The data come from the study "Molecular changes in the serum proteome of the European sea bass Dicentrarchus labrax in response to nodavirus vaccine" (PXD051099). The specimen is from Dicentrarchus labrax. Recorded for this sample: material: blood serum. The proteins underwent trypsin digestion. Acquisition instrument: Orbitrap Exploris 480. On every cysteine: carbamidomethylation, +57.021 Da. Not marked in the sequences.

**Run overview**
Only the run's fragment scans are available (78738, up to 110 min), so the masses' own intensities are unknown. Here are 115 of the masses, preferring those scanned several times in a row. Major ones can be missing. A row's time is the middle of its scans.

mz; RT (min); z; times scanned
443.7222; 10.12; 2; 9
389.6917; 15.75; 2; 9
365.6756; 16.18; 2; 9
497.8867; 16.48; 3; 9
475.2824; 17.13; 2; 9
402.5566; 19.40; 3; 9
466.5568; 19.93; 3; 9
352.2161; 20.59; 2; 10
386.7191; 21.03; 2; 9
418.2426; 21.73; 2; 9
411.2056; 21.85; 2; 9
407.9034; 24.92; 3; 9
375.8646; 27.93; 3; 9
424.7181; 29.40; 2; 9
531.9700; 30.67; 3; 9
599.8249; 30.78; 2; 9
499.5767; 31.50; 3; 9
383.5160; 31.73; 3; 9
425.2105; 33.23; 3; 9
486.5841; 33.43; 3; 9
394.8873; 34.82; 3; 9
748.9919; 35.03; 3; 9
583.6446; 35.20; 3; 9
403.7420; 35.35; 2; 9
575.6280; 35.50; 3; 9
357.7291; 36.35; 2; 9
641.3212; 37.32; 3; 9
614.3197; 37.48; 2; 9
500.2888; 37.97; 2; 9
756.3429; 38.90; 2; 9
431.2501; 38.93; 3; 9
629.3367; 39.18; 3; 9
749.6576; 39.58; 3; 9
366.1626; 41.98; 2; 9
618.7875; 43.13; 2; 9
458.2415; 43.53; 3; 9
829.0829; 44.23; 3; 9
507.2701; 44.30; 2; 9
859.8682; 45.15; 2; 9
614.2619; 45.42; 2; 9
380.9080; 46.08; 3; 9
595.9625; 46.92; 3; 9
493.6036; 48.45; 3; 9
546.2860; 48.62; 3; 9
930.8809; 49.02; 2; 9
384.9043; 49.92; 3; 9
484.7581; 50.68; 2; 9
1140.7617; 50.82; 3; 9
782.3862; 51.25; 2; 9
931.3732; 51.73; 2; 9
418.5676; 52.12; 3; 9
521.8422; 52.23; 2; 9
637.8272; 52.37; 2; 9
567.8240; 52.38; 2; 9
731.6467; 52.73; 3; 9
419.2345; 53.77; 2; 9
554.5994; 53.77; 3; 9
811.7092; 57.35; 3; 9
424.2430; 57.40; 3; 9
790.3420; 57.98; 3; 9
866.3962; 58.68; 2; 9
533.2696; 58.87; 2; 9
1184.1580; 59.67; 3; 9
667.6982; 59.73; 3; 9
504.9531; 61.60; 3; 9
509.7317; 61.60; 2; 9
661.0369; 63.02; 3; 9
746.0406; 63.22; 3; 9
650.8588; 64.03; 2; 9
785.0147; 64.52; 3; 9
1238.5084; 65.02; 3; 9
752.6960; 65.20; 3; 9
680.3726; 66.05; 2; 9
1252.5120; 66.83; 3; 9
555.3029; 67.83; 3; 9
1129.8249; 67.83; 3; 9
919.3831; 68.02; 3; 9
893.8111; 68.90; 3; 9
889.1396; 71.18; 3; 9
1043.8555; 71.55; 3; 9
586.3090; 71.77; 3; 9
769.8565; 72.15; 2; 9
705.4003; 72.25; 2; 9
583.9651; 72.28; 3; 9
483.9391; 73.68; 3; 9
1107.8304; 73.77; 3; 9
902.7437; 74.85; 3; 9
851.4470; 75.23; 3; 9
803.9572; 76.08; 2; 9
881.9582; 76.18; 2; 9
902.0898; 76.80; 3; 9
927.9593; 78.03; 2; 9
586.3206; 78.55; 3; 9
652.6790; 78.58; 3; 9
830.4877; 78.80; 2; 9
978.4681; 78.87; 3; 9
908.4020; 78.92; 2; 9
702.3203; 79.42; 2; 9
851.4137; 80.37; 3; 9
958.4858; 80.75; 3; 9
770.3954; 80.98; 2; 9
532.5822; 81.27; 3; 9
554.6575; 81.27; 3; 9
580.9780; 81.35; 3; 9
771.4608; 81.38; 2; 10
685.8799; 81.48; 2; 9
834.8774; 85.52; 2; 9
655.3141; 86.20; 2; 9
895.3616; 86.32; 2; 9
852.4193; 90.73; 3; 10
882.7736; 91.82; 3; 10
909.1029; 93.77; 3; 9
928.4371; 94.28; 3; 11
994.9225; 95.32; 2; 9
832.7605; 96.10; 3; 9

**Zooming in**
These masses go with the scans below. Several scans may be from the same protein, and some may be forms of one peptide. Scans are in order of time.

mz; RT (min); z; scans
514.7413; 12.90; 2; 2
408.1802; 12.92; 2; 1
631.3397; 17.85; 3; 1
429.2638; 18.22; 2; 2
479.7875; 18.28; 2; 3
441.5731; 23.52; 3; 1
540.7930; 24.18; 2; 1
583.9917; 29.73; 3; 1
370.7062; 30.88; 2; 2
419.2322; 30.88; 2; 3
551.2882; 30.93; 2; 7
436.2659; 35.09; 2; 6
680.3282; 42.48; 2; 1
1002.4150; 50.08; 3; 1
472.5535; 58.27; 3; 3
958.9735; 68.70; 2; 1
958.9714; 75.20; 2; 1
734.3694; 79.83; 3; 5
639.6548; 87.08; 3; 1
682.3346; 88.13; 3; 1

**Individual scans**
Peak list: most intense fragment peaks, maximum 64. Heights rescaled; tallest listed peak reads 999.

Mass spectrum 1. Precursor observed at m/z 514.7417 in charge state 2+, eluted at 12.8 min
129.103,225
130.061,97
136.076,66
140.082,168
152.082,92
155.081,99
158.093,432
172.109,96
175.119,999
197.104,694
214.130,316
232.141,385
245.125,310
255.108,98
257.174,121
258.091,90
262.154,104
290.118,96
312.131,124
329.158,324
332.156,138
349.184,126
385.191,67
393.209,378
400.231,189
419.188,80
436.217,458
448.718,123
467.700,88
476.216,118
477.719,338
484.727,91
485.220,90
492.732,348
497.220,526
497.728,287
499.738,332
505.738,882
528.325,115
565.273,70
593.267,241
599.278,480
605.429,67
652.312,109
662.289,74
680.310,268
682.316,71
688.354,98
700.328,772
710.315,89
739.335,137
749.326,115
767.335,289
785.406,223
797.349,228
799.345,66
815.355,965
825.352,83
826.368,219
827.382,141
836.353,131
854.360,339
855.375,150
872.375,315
ID: GRDTYSSSR
ID confidence: confident
Other candidates: none close
Peaks accounted for: imm. Y 136.08 | y1-NH3 158.09 | y1 175.12 | b2-NH3 197.10 | b2 214.13 | y2-NH3 245.13 | y2 262.15 | b3-NH3 312.13 | b3 329.16 | y3-NH3 332.16 | y3 349.18 | y4-NH3 419.19 | y4 436.22 | y8-NH3(2+) 477.72 | prec-H2O(2+) 505.74 | a5 565.27 | b5 593.27 | y5 599.28 | b6-H2O 662.29 | b6 680.31 | y6-H2O 682.32 | y6 700.33 | a7 739.34 | b7-H2O 749.33 | b7 767.34 | y7-H2O 797.35 | y7 815.36 | a8 826.37 | b8-H2O 836.35 | b8 854.36

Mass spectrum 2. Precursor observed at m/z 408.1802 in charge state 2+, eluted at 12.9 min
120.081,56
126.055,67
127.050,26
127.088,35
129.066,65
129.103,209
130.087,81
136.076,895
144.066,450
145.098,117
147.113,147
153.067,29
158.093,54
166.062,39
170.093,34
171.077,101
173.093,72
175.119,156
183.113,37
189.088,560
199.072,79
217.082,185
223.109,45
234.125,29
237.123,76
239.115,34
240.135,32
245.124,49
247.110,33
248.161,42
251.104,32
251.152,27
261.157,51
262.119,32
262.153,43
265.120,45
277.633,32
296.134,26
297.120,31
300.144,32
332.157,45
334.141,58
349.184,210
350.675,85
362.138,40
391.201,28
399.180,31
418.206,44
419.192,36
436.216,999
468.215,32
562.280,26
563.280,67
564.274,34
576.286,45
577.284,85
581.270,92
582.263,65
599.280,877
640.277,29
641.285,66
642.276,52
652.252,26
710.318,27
Compared with scan 1, the neutral mass is about 213.12 Da lighter. Shared peaks include that scan's y1, y2, y3, y4 and y5.
ID: DTYSSSR
ID confidence: confident
Other candidates: none close
Peaks accounted for: imm. Y 136.08 | y1-NH3 158.09 | y1 175.12 | a2 189.09 | b2-H2O 199.07 | b2 217.08 | int YS-CO 223.11 | int TY-CO 237.12 | y2-NH3 245.12 | int TY-H2O 247.11 | int YS 251.10 | y2 262.15 | int TY 265.12 | y5(2+) 300.14 | y3-NH3 332.16 | y3 349.18 | b3-H2O 362.14 | prec-H2O(2+) 399.18 | y4-H2O 418.21 | y4-NH3 419.19 | y4 436.22 | y5-H2O 581.27 | y5 599.28

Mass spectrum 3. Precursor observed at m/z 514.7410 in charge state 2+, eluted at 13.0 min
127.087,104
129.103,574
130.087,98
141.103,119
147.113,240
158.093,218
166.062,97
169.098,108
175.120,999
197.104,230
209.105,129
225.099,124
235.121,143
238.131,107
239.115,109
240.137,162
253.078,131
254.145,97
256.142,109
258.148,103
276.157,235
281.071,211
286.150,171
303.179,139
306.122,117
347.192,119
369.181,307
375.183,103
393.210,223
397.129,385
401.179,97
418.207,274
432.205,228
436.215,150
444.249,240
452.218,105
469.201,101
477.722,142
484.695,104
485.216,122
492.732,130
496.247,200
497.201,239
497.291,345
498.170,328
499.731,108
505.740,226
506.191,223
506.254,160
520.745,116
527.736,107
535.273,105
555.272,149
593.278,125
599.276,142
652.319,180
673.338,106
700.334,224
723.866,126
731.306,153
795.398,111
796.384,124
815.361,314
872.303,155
The same precursor as scan 1 and at about the same time. The peaks in common include that scan's b5, y1, y4, y5, y6 and y7.
ID: GRDTYSSSR
ID confidence: confident
Other candidates: none close
Peaks accounted for: y1-NH3 158.09 | y1 175.12 | b2-NH3 197.10 | y4-H2O 418.21 | y4 436.22 | y8-NH3(2+) 477.72 | prec-H2O(2+) 505.74 | b5 593.28 | y5 599.28 | y6 700.33 | y7 815.36

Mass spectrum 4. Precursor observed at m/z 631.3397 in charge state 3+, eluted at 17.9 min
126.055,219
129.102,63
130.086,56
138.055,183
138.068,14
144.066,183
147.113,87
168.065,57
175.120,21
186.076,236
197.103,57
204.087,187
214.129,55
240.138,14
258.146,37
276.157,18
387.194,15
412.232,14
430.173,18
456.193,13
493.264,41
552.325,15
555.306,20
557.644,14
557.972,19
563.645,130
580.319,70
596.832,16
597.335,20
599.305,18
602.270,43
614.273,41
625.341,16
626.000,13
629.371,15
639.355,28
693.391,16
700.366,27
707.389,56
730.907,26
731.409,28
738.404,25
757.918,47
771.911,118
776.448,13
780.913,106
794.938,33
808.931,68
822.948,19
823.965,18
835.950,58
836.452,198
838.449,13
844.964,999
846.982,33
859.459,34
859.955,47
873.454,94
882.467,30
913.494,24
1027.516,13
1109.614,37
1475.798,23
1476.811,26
ID: GRPT[+203.0794]PAPVGRPQAQEK
ID confidence: probable
Other candidates: none close
Peaks accounted for: y1-H2O 129.10 | y1-NH3 130.09 | oxonium HexNAc fragment 138.06 | oxonium HexNAc fragment 144.07 | y1 147.11 | oxonium HexNAc-2H2O 168.07 | oxonium HexNAc-H2O 186.08 | b2-NH3 197.10 | oxonium HexNAc 204.09 | b2 214.13 | y2-H2O 258.15 | y2 276.16 | y3-NH3 387.19 | b4 412.23 | a6 552.33 | y10(2+) 555.31 | Y0(3+) 563.65 | b6 580.32 | y12(2+) 639.36 | y6 700.37 | b14(2+) 707.39 | y14(2+) 738.40 | b15(2+) 771.91 | b8 776.45 | y7-H2O 838.45 | Y0(2+) 844.96 | y8 913.49 | y10 1109.61 | y14 1475.80 | y14 isotope 1476.81

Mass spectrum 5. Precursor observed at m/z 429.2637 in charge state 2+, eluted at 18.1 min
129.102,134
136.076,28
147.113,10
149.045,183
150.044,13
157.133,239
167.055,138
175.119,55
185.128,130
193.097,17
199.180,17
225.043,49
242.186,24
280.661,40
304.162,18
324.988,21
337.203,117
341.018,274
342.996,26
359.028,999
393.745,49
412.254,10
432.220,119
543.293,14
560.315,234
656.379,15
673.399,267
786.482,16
ID: ALLKQER
ID confidence: confident
Other candidates: none close
Peaks accounted for: a2 157.13 | y1 175.12 | b2 185.13 | int LK 242.19 | y4(2+) 280.66 | y2 304.16 | y5(2+) 337.20 | y6(2+) 393.75 | y3 432.22 | y4-NH3 543.29 | y4 560.32 | y5-NH3 656.38 | y5 673.40 | y6 786.48

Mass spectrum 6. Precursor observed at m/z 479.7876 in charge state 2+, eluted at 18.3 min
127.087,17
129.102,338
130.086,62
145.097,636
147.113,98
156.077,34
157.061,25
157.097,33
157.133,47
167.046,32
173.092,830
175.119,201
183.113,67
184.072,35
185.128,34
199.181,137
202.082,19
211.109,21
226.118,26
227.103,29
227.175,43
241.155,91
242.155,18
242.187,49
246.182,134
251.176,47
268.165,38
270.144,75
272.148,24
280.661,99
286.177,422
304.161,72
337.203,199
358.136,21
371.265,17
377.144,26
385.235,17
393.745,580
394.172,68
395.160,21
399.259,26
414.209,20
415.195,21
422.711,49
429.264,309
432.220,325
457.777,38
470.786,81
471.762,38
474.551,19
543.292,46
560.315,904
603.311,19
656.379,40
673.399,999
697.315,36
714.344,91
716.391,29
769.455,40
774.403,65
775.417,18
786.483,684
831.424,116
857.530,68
Compared with scan 5, this peptide measures about 101.05 Da heavier. Recurring here: scan 5's y2, y3, y4, y4(2+), y5, y5(2+), y6 and y6(2+). Shifted by that mass: that scan's b2 to 286.18 (b3 here).
ID: TALLKQER
ID confidence: confident
Other candidates: none close
Peaks accounted for: a2 145.10 | int AL-CO 157.13 | b2 173.09 | y1 175.12 | int AL 185.13 | int LL-CO 199.18 | int LL 227.18 | int LK 242.19 | b3-H2O 268.17 | y4-NH3(2+) 272.15 | y4(2+) 280.66 | b3 286.18 | y2 304.16 | y5(2+) 337.20 | a4 371.27 | y6-NH3(2+) 385.24 | y6(2+) 393.75 | b4 399.26 | y3-H2O 414.21 | y3-NH3 415.20 | y7(2+) 429.26 | y3 432.22 | prec-H2O(2+) 470.79 | y4-NH3 543.29 | y4 560.32 | y5-NH3 656.38 | y5 673.40 | y6-NH3 769.46 | y6 786.48

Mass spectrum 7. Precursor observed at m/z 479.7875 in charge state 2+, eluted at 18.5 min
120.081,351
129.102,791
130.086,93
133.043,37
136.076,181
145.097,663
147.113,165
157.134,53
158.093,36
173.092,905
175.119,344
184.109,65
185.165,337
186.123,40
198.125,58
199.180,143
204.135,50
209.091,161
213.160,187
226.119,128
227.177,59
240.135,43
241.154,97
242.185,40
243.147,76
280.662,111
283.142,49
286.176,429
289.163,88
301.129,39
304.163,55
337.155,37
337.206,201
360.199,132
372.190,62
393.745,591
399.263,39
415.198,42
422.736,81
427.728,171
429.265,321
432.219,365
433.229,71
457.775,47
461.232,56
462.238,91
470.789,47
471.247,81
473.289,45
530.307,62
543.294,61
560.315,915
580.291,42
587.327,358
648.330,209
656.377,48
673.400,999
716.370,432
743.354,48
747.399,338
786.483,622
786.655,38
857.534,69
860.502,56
Same precursor as scan 6 and at about the same time. Shared peaks include scan 6's y3, y4, y4(2+), y5, y5(2+), y6, y6(2+) and y7(2+).
ID: TALLKQER
ID confidence: confident
Other candidates: none close
Peaks accounted for: a2 145.10 | y1-NH3 158.09 | b2 173.09 | y1 175.12 | int LL-CO 199.18 | int LL 227.18 | int LK 242.19 | y4(2+) 280.66 | b3 286.18 | y2 304.16 | y5(2+) 337.21 | y6(2+) 393.75 | b4 399.26 | y3-NH3 415.20 | y7(2+) 429.27 | y3 432.22 | y4-NH3 543.29 | y4 560.32 | y5-NH3 656.38 | y5 673.40 | y6 786.48

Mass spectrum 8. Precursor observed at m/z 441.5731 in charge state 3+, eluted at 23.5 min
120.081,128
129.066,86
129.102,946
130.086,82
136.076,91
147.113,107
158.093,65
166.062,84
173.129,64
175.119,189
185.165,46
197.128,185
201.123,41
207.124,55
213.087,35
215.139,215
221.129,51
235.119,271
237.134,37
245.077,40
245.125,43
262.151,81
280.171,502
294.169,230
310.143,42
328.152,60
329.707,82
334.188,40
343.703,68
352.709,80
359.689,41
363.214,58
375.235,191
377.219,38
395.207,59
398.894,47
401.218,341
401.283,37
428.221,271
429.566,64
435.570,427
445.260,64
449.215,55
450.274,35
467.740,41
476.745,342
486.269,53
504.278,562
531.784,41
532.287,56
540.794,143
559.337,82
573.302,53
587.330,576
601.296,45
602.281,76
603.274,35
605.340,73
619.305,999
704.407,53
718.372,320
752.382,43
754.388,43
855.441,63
ID: ELKPHVDELSR
ID confidence: confident
Other candidates: none close
Peaks accounted for: y1-NH3 158.09 | int LS-CO 173.13 | y1 175.12 | int LS 201.12 | int PH-CO 207.12 | a2 215.14 | int PH 235.12 | int HV 237.13 | int DE 245.08 | y2-NH3 245.13 | y2 262.15 | b5-H2O(2+) 294.17 | int PHV 334.19 | b6-H2O(2+) 343.70 | b6(2+) 352.71 | y6(2+) 359.69 | int KPH 363.21 | y3 375.24 | b7-H2O(2+) 401.22 | y7(2+) 428.22 | prec-H2O(3+) 435.57 | int PHVD 449.22 | b4-H2O 450.27 | y8-H2O(2+) 467.74 | y8(2+) 476.75 | y4-H2O 486.27 | y4 504.28 | y9-H2O(2+) 531.78 | y9(2+) 540.79 | b5-H2O 587.33 | y5-H2O 601.30 | y5-NH3 602.28 | b5 605.34 | y5 619.31 | b6 704.41 | y6 718.37

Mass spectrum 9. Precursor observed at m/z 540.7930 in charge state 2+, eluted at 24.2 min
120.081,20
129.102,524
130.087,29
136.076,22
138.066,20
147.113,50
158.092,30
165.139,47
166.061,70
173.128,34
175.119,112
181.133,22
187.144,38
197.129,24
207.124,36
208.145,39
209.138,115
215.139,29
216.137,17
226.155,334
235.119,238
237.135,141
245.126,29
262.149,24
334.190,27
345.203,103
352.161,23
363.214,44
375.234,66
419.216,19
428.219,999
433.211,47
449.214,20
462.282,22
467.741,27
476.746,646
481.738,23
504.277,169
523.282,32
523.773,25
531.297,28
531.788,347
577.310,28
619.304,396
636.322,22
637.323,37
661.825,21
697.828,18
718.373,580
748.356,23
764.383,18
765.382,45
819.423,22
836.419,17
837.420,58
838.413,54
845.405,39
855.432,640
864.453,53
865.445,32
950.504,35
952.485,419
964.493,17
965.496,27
Relative to scan 8, the neutral mass is about 242.13 Da lighter. Recurring here: scan 8's y1, y2, y3, y4, y5, y6, y7(2+) and y8(2+). Shifted by that mass: scan 8's b5 to 363.21 (b3 here), b6 to 462.28 (b4 here).
ID: KPHVDELSR
ID confidence: confident
Other candidates: none close
Peaks accounted for: y1-NH3 158.09 | y1 175.12 | int PH-CO 207.12 | b2-H2O 208.15 | int HV-CO 209.14 | b2 226.16 | int PH 235.12 | int HV 237.14 | y2-NH3 245.13 | y2 262.15 | int PHV 334.19 | b3-H2O 345.20 | int HVD 352.16 | b3 363.21 | y3 375.23 | y7-H2O(2+) 419.22 | y7(2+) 428.22 | int PHVD 449.21 | b4 462.28 | y8-H2O(2+) 467.74 | y8(2+) 476.75 | y4 504.28 | prec-H2O(2+) 531.79 | b5 577.31 | y5 619.30 | y6 718.37 | y7-H2O 837.42 | y7-NH3 838.41 | y7 855.43 | y8 952.49

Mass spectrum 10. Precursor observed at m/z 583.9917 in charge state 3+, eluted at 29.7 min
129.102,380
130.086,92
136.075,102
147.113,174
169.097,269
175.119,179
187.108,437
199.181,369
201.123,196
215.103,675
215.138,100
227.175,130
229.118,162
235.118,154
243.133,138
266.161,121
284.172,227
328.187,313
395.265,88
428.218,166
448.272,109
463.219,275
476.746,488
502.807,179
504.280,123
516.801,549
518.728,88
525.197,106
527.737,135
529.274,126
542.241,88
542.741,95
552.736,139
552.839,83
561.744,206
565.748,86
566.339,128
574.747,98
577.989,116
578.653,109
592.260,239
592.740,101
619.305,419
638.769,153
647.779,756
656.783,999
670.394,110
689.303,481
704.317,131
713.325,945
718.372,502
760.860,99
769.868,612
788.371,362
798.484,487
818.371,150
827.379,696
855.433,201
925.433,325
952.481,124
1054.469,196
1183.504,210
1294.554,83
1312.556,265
Compared with scan 8, the neutral mass is about 427.26 Da heavier. The peaks in common include that scan's y1, y4, y5, y6, y7(2+) and y8(2+). Moved by the same mass, divided by the ion's charge: that scan's b6(2+) to 566.34 (b10(2+) here).
ID: ASIRELKPHVDELSR
ID confidence: confident
Other candidates: none close
Peaks accounted for: y1 175.12 | y7(2+) 428.22 | b8(2+) 448.27 | y8(2+) 476.75 | y4 504.28 | b9(2+) 516.80 | b10(2+) 566.34 | prec-H2O(3+) 577.99 | y5 619.31 | b6 670.39 | y6 718.37 | b7 798.48 | y7 855.43 | y8 952.48

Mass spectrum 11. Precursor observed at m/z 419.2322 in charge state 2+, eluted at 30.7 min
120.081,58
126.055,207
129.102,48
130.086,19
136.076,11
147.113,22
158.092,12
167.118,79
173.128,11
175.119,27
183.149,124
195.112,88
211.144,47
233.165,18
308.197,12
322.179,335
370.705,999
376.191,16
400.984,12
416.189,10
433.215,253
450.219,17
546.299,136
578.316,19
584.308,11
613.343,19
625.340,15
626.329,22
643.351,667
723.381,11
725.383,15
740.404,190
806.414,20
ID: PPPIGGSGR
ID confidence: confident
Other candidates: none close
Peaks accounted for: y1-NH3 158.09 | a2 167.12 | y1 175.12 | int PI-CO 183.15 | b2 195.11 | int PI 211.14 | int PPI 308.20 | y7(2+) 322.18 | y8(2+) 370.71 | y4 376.19 | y5-NH3 416.19 | y5 433.22 | y6 546.30 | y7-H2O 625.34 | y7-NH3 626.33 | y7 643.35 | y8-NH3 723.38 | y8 740.40

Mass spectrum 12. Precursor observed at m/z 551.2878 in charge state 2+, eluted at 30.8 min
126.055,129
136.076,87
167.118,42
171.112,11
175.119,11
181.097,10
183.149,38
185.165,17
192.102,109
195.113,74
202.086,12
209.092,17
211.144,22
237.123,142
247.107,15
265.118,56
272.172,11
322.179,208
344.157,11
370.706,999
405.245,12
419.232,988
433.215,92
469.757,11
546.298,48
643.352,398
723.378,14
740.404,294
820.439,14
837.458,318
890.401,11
Against scan 11, this peptide measures about 264.11 Da heavier. The peaks in common include scan 11's y1, y5, y6, y7, y7(2+), y8 and y8(2+).
ID: YTPPPIGGSGR
ID confidence: confident
Other candidates: none close
Peaks accounted for: imm. Y 136.08 | int PP-CO 167.12 | int IG 171.11 | y1 175.12 | int PI-CO 183.15 | int PP 195.11 | int PI 211.14 | a2 237.12 | b2-H2O 247.11 | b2 265.12 | y7(2+) 322.18 | b3-H2O 344.16 | y8(2+) 370.71 | y9(2+) 419.23 | y5 433.22 | y10(2+) 469.76 | y6 546.30 | y7 643.35 | y8-NH3 723.38 | y8 740.40 | y9-NH3 820.44 | y9 837.46

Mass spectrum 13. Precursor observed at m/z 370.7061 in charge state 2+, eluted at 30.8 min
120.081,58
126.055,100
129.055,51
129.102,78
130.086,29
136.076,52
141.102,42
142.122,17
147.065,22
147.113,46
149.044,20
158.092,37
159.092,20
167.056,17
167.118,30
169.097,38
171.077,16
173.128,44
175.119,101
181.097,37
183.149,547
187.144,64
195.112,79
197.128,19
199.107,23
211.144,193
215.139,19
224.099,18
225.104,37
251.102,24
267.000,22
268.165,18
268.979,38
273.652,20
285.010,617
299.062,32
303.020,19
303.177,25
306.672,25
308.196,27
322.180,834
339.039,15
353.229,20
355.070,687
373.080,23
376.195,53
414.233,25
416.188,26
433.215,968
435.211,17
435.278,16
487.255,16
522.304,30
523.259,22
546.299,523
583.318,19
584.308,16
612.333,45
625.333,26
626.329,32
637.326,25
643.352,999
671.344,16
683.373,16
Against scan 11, this peptide measures about 97.05 Da lighter. The peaks in common include scan 11's b2, y1, y4, y5, y6, y7 and y7(2+).
ID: PPIGGSGR
ID confidence: confident
Other candidates: none close
Peaks accounted for: y1-NH3 158.09 | a2 167.12 | y1 175.12 | int PI-CO 183.15 | b2 195.11 | int PI 211.14 | int PIG 268.17 | y6(2+) 273.65 | b3 308.20 | y7(2+) 322.18 | y4 376.20 | y5-NH3 416.19 | y5 433.22 | y6 546.30 | y7-NH3 626.33 | y7 643.35

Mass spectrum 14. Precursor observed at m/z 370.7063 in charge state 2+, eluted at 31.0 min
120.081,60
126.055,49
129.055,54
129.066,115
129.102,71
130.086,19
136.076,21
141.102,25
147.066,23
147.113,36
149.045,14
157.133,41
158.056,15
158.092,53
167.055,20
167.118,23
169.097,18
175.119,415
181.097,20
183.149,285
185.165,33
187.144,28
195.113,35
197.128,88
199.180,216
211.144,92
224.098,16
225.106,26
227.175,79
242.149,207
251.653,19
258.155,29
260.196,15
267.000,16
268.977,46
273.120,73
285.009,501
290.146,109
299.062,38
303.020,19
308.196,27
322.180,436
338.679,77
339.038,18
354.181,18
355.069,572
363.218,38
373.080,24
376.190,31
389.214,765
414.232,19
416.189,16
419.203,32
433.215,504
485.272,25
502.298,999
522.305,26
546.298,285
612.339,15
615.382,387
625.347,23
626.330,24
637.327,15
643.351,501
The same precursor as scan 13 and at about the same time. The peaks in common include scan 13's b2, b3, y1, y4, y5, y6, y7 and y7(2+).
ID: PPIGGSGR
ID confidence: confident
Other candidates: none close
Peaks accounted for: y1-NH3 158.09 | a2 167.12 | y1 175.12 | b2 195.11 | b3 308.20 | y7(2+) 322.18 | y4 376.19 | y5-NH3 416.19 | y5 433.22 | y6 546.30 | y7-H2O 625.35 | y7-NH3 626.33 | y7 643.35

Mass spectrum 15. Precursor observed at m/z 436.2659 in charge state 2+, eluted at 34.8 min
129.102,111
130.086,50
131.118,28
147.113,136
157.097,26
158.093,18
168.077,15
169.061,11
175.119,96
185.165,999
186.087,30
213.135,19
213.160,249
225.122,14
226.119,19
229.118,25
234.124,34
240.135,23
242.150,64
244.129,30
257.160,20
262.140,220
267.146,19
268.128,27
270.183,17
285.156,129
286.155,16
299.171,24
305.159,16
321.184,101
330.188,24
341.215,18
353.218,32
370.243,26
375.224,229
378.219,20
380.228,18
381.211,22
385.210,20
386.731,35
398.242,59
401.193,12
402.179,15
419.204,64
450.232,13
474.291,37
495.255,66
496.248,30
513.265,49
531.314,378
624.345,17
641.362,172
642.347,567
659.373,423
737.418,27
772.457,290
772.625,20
ID: VLQGVLDK
ID confidence: confident
Other candidates: none close
Peaks accounted for: y1-H2O 129.10 | y1-NH3 130.09 | y1 147.11 | int GV 157.10 | int QG-CO 158.09 | a2 185.17 | int QG 186.09 | b2 213.16 | int LD 229.12 | int LQ 242.15 | y2-H2O 244.13 | y2 262.14 | int GVL 270.18 | int QGV 285.16 | int LQG 299.17 | y6-H2O(2+) 321.18 | y6(2+) 330.19 | b3 341.22 | a4 370.24 | y3 375.22 | y7-NH3(2+) 378.22 | b4-H2O 380.23 | b4-NH3 381.21 | int GVLD 385.21 | y7(2+) 386.73 | b4 398.24 | y4 474.29 | y5 531.31 | y6-H2O 641.36 | y6-NH3 642.35 | y6 659.37 | y7 772.46

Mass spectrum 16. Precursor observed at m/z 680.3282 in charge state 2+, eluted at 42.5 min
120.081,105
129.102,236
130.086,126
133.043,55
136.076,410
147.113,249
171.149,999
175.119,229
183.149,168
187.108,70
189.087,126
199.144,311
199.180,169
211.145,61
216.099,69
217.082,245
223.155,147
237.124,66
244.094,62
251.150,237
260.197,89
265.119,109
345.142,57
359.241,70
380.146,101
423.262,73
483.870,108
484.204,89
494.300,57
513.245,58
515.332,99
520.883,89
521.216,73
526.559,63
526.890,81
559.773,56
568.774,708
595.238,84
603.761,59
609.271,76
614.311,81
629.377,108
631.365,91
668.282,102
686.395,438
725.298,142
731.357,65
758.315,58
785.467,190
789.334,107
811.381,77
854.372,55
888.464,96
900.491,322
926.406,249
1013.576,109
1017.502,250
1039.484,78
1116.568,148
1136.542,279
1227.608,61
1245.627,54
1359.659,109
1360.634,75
ID: DQVEEQHAYIK
ID confidence: confident
Other candidates: none close
Peaks accounted for: y1-H2O 129.10 | y1-NH3 130.09 | imm. Y 136.08 | y1 147.11 | a2 216.10 | b2 244.09 | y2 260.20 | y3 423.26 | y4 494.30 | y10-NH3(2+) 614.31 | y5 631.37 | y7 888.46 | y8 1017.50 | y9 1116.57 | y10-NH3 1227.61 | prec 1359.66

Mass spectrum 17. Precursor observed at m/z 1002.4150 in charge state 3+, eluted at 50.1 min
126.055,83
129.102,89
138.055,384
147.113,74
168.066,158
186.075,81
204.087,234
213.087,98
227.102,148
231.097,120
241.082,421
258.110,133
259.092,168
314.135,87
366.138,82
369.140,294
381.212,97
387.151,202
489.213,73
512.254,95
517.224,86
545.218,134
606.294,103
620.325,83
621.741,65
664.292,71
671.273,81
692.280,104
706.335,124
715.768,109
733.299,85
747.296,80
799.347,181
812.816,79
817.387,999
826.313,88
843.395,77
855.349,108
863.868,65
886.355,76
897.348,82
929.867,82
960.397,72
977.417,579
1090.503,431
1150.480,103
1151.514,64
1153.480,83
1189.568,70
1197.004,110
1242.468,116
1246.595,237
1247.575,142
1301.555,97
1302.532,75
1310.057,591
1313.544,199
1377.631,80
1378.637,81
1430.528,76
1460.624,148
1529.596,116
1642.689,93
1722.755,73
ID: EEQPESGGCTHASEEMGVLCPNGCELK
ID confidence: confident
Other candidates: none close
Peaks accounted for: y1-H2O 129.10 | y1 147.11 | int PE 227.10 | a2 231.10 | b2-H2O 241.08 | int EQ 258.11 | b2 259.09 | int PES 314.14 | b3-H2O 369.14 | b3 387.15 | y8(2+) 489.21 | y5 606.29 | y7 817.39 | y8-NH3 960.40 | y8 977.42 | y9 1090.50 | y21(2+) 1153.48 | y10 1189.57 | y22(2+) 1197.00 | y11 1246.60 | y24(2+) 1310.06 | y12 1377.63 | y12 isotope 1378.64 | y15 1722.76

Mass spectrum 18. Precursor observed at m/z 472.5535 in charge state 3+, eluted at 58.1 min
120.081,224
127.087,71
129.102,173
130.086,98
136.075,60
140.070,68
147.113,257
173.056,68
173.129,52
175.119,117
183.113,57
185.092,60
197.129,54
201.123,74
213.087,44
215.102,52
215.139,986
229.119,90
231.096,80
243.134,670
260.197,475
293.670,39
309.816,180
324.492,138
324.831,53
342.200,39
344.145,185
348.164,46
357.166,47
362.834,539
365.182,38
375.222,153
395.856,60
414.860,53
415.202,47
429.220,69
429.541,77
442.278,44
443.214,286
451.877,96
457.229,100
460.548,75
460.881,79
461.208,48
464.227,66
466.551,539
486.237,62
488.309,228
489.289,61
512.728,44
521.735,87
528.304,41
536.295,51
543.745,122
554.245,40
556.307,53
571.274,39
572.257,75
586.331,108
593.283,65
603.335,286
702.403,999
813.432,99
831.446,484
ID: not identified

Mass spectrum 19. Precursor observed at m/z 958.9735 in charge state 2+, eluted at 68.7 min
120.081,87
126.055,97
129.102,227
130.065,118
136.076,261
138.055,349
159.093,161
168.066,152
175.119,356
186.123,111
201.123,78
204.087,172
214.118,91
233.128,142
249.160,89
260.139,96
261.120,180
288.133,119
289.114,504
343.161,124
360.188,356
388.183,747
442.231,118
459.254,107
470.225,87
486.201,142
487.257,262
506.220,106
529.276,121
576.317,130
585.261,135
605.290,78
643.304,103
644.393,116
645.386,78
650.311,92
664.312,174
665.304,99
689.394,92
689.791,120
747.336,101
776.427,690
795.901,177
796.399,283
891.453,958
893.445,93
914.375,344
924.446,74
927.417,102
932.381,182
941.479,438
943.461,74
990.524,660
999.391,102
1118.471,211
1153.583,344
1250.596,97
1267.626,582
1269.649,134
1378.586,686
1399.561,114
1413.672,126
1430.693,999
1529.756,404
ID: SSNVVYNYVN[+0.9840]SISNSLR
ID confidence: confident
Other candidates: none close
Peaks accounted for: imm. Y 136.08 | y1 175.12 | int NV-CO 186.12 | int SI 201.12 | int NV 214.12 | a3 261.12 | b3 289.11 | a4 360.19 | b4 388.18 | a5 459.25 | b5-NH3 470.23 | b5 487.26 | y5 576.32 | b6 650.31 | y6 689.39 | b7-NH3 747.34 | y7 776.43 | y8 891.45 | b8 927.42 | y9 990.52 | y10 1153.58 | y11-NH3 1250.60 | y11 1267.63 | y12-NH3 1413.67 | y12 1430.69 | y13 1529.76

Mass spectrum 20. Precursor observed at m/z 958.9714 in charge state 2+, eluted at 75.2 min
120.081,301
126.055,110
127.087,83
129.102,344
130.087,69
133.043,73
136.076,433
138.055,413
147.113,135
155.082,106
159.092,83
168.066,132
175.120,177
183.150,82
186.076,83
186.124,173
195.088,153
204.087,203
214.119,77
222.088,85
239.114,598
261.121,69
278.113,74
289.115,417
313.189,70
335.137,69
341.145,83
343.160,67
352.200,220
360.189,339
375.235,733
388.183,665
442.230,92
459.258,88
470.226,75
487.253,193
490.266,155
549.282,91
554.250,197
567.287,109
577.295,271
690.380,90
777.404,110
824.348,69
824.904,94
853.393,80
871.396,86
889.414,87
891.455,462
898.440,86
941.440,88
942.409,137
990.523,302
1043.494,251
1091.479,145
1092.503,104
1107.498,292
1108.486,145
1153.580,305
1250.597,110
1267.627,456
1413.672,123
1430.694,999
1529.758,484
The same precursor as scan 19, but 6 min later. A modification may sit on another residue here, which would move the fragments between the two sites. Recurring here: that scan's b5, y1, y8, y9, y10, y11, y12 and y13.
ID: SSNVVYNYVNSISN[+0.9840]SLR
ID confidence: confident
Other candidates: none close
Peaks accounted for: imm. Y 136.08 | y1 175.12 | int NV-CO 186.12 | int NV 214.12 | a3 261.12 | int YN 278.11 | b3 289.12 | int NVV 313.19 | a4 360.19 | y3 375.24 | b4 388.18 | a5 459.26 | b5-NH3 470.23 | b5 487.25 | y4 490.27 | y5 577.30 | y6 690.38 | y7 777.40 | y8 891.46 | y9 990.52 | y10 1153.58 | y11-NH3 1250.60 | y11 1267.63 | y12-NH3 1413.67 | y12 1430.69 | y13 1529.76

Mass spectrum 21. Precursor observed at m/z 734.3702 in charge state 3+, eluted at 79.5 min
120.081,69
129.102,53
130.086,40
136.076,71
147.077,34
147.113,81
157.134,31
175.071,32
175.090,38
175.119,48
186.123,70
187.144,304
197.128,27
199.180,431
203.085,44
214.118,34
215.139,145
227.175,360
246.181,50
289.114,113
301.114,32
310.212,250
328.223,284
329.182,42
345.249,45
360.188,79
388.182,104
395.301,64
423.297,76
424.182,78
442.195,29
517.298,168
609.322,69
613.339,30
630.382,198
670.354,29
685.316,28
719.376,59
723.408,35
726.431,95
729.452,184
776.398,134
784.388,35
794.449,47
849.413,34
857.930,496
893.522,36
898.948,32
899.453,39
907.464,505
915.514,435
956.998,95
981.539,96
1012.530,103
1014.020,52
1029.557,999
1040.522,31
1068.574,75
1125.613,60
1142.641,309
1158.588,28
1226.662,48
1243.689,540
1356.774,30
Compared with scan 19, the neutral mass is about 284.16 Da heavier. The peaks in common include scan 19's b3, b4 and y1.
ID: SSNVVYNYVNSISNSLRER
ID confidence: probable
Other candidates: none close
Peaks accounted for: imm. Y 136.08 | a2 147.08 | b2 175.07 | y1 175.12 | b3 289.11 | a4 360.19 | b4 388.18 | y12(2+) 719.38 | y13(2+) 776.40 | y14-NH3(2+) 849.41 | y14(2+) 857.93 | y15-NH3(2+) 898.95 | y15-NH3(2+) isotope 899.45 | y15(2+) 907.46 | y16(2+) 957.00 | y17(2+) 1014.02 | y10-NH3 1158.59

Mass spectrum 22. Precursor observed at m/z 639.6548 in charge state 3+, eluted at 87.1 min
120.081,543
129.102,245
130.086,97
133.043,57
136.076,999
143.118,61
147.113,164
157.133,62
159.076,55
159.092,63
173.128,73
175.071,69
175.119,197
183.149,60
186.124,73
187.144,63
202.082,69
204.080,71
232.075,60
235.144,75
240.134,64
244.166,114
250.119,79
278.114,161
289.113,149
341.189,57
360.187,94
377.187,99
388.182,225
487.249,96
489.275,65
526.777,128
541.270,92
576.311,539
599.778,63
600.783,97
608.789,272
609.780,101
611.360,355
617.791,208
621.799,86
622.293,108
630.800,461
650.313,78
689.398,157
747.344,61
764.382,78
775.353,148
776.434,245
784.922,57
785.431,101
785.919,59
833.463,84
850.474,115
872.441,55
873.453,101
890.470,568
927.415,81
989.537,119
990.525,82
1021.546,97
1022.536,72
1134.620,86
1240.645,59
ID: SSNVVYNYVNSISNSLR at M+1
ID confidence: confident
Other candidates: none close
Peaks accounted for: imm. Y 136.08 | b2 175.07 | y1 175.12 | int SN 202.08 | int YN-CO 250.12 | int YN 278.11 | b3 289.11 | a4 360.19 | b4 388.18 | b5 487.25 | y4 489.28 | y5 576.31 | b6 650.31 | y6 689.40 | y7 776.43 | y8-NH3 873.45 | y8 890.47 | b8 927.42 | y9 989.54

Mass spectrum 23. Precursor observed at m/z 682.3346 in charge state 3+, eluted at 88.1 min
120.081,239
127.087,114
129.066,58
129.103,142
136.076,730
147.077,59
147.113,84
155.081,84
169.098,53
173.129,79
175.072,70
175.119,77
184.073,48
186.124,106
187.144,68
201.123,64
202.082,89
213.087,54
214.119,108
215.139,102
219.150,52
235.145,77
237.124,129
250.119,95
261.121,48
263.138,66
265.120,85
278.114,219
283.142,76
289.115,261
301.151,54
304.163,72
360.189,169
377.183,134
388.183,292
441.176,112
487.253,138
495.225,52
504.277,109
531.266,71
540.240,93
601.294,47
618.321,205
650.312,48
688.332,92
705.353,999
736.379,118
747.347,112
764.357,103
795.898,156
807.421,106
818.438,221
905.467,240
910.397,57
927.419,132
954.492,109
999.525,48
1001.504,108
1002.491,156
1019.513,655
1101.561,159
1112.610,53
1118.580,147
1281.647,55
Relative to scan 21, the neutral mass is about 156.11 Da lighter. The peaks in common include scan 21's b2, b3 and b4.
ID: SSNVVYNYVNSISNSLRE
ID confidence: confident
Other candidates: none close
Peaks accounted for: imm. Y 136.08 | a2 147.08 | int SI-CO 173.13 | b2 175.07 | int SN-H2O 184.07 | int NV-CO 186.12 | int SI 201.12 | int SN 202.08 | int NV 214.12 | int VY-CO 235.15 | int YN-CO 250.12 | a3 261.12 | int VY 263.14 | int YN 278.11 | b3 289.12 | y5-NH3(2+) 301.15 | y2 304.16 | a4 360.19 | int VYN 377.18 | b4 388.18 | int YNY 441.18 | b5 487.25 | y4 504.28 | y5-NH3 601.29 | y5 618.32 | b6 650.31 | y6-NH3 688.33 | y6 705.35 | b7 764.36 | y7 818.44 | y8 905.47 | b8-NH3 910.40 | b8 927.42 | y9-H2O 1001.50 | y9-NH3 1002.49 | y9 1019.51 | y10-NH3 1101.56 | y10 1118.58 | y11 1281.65

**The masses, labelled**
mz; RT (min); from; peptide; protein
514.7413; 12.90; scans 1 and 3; GRDTYSSSR; fgb
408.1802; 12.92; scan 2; DTYSSSR; fgb
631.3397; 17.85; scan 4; GRPT[+203.0794]PAPVGRPQAQEK; fgb
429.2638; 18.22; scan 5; ALLKQER; fgb
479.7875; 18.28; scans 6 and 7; TALLKQER; fgb
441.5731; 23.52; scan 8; ELKPHVDELSR; fgb
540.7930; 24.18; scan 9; KPHVDELSR; fgb
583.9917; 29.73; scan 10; ASIRELKPHVDELSR; fgb
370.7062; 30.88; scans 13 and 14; PPIGGSGR; fgb
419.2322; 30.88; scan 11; PPPIGGSGR; fgb
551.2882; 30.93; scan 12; YTPPPIGGSGR; fgb
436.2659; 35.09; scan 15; VLQGVLDK; fgb
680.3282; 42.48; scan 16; DQVEEQHAYIK; fgb
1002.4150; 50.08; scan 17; EEQPESGGCTHASEEMGVLCPNGCELK; fgb
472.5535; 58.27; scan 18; no label; -
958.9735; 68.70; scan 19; SSNVVYNYVN[+0.9840]SISNSLR; fgb
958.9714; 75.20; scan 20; SSNVVYNYVNSISN[+0.9840]SLR; fgb
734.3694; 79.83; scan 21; SSNVVYNYVNSISNSLRER; fgb
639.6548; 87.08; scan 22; SSNVVYNYVNSISNSLR at M+1; fgb
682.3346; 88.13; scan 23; SSNVVYNYVNSISNSLRE; fgb

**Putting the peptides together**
- Scans 1, 2, 3, 4, 5, 6, 7, 8, 9, 10, 11, 12, 13, 14, 15, 16, 17, 19, 20, 21, 22 and 23: 17 peptides of Fibrinogen beta chain (fgb, A0A8C4DSN1). These scans cover residues 52-71, 74-124, 128-161, 177-187 and 200-207 of its 493 residues.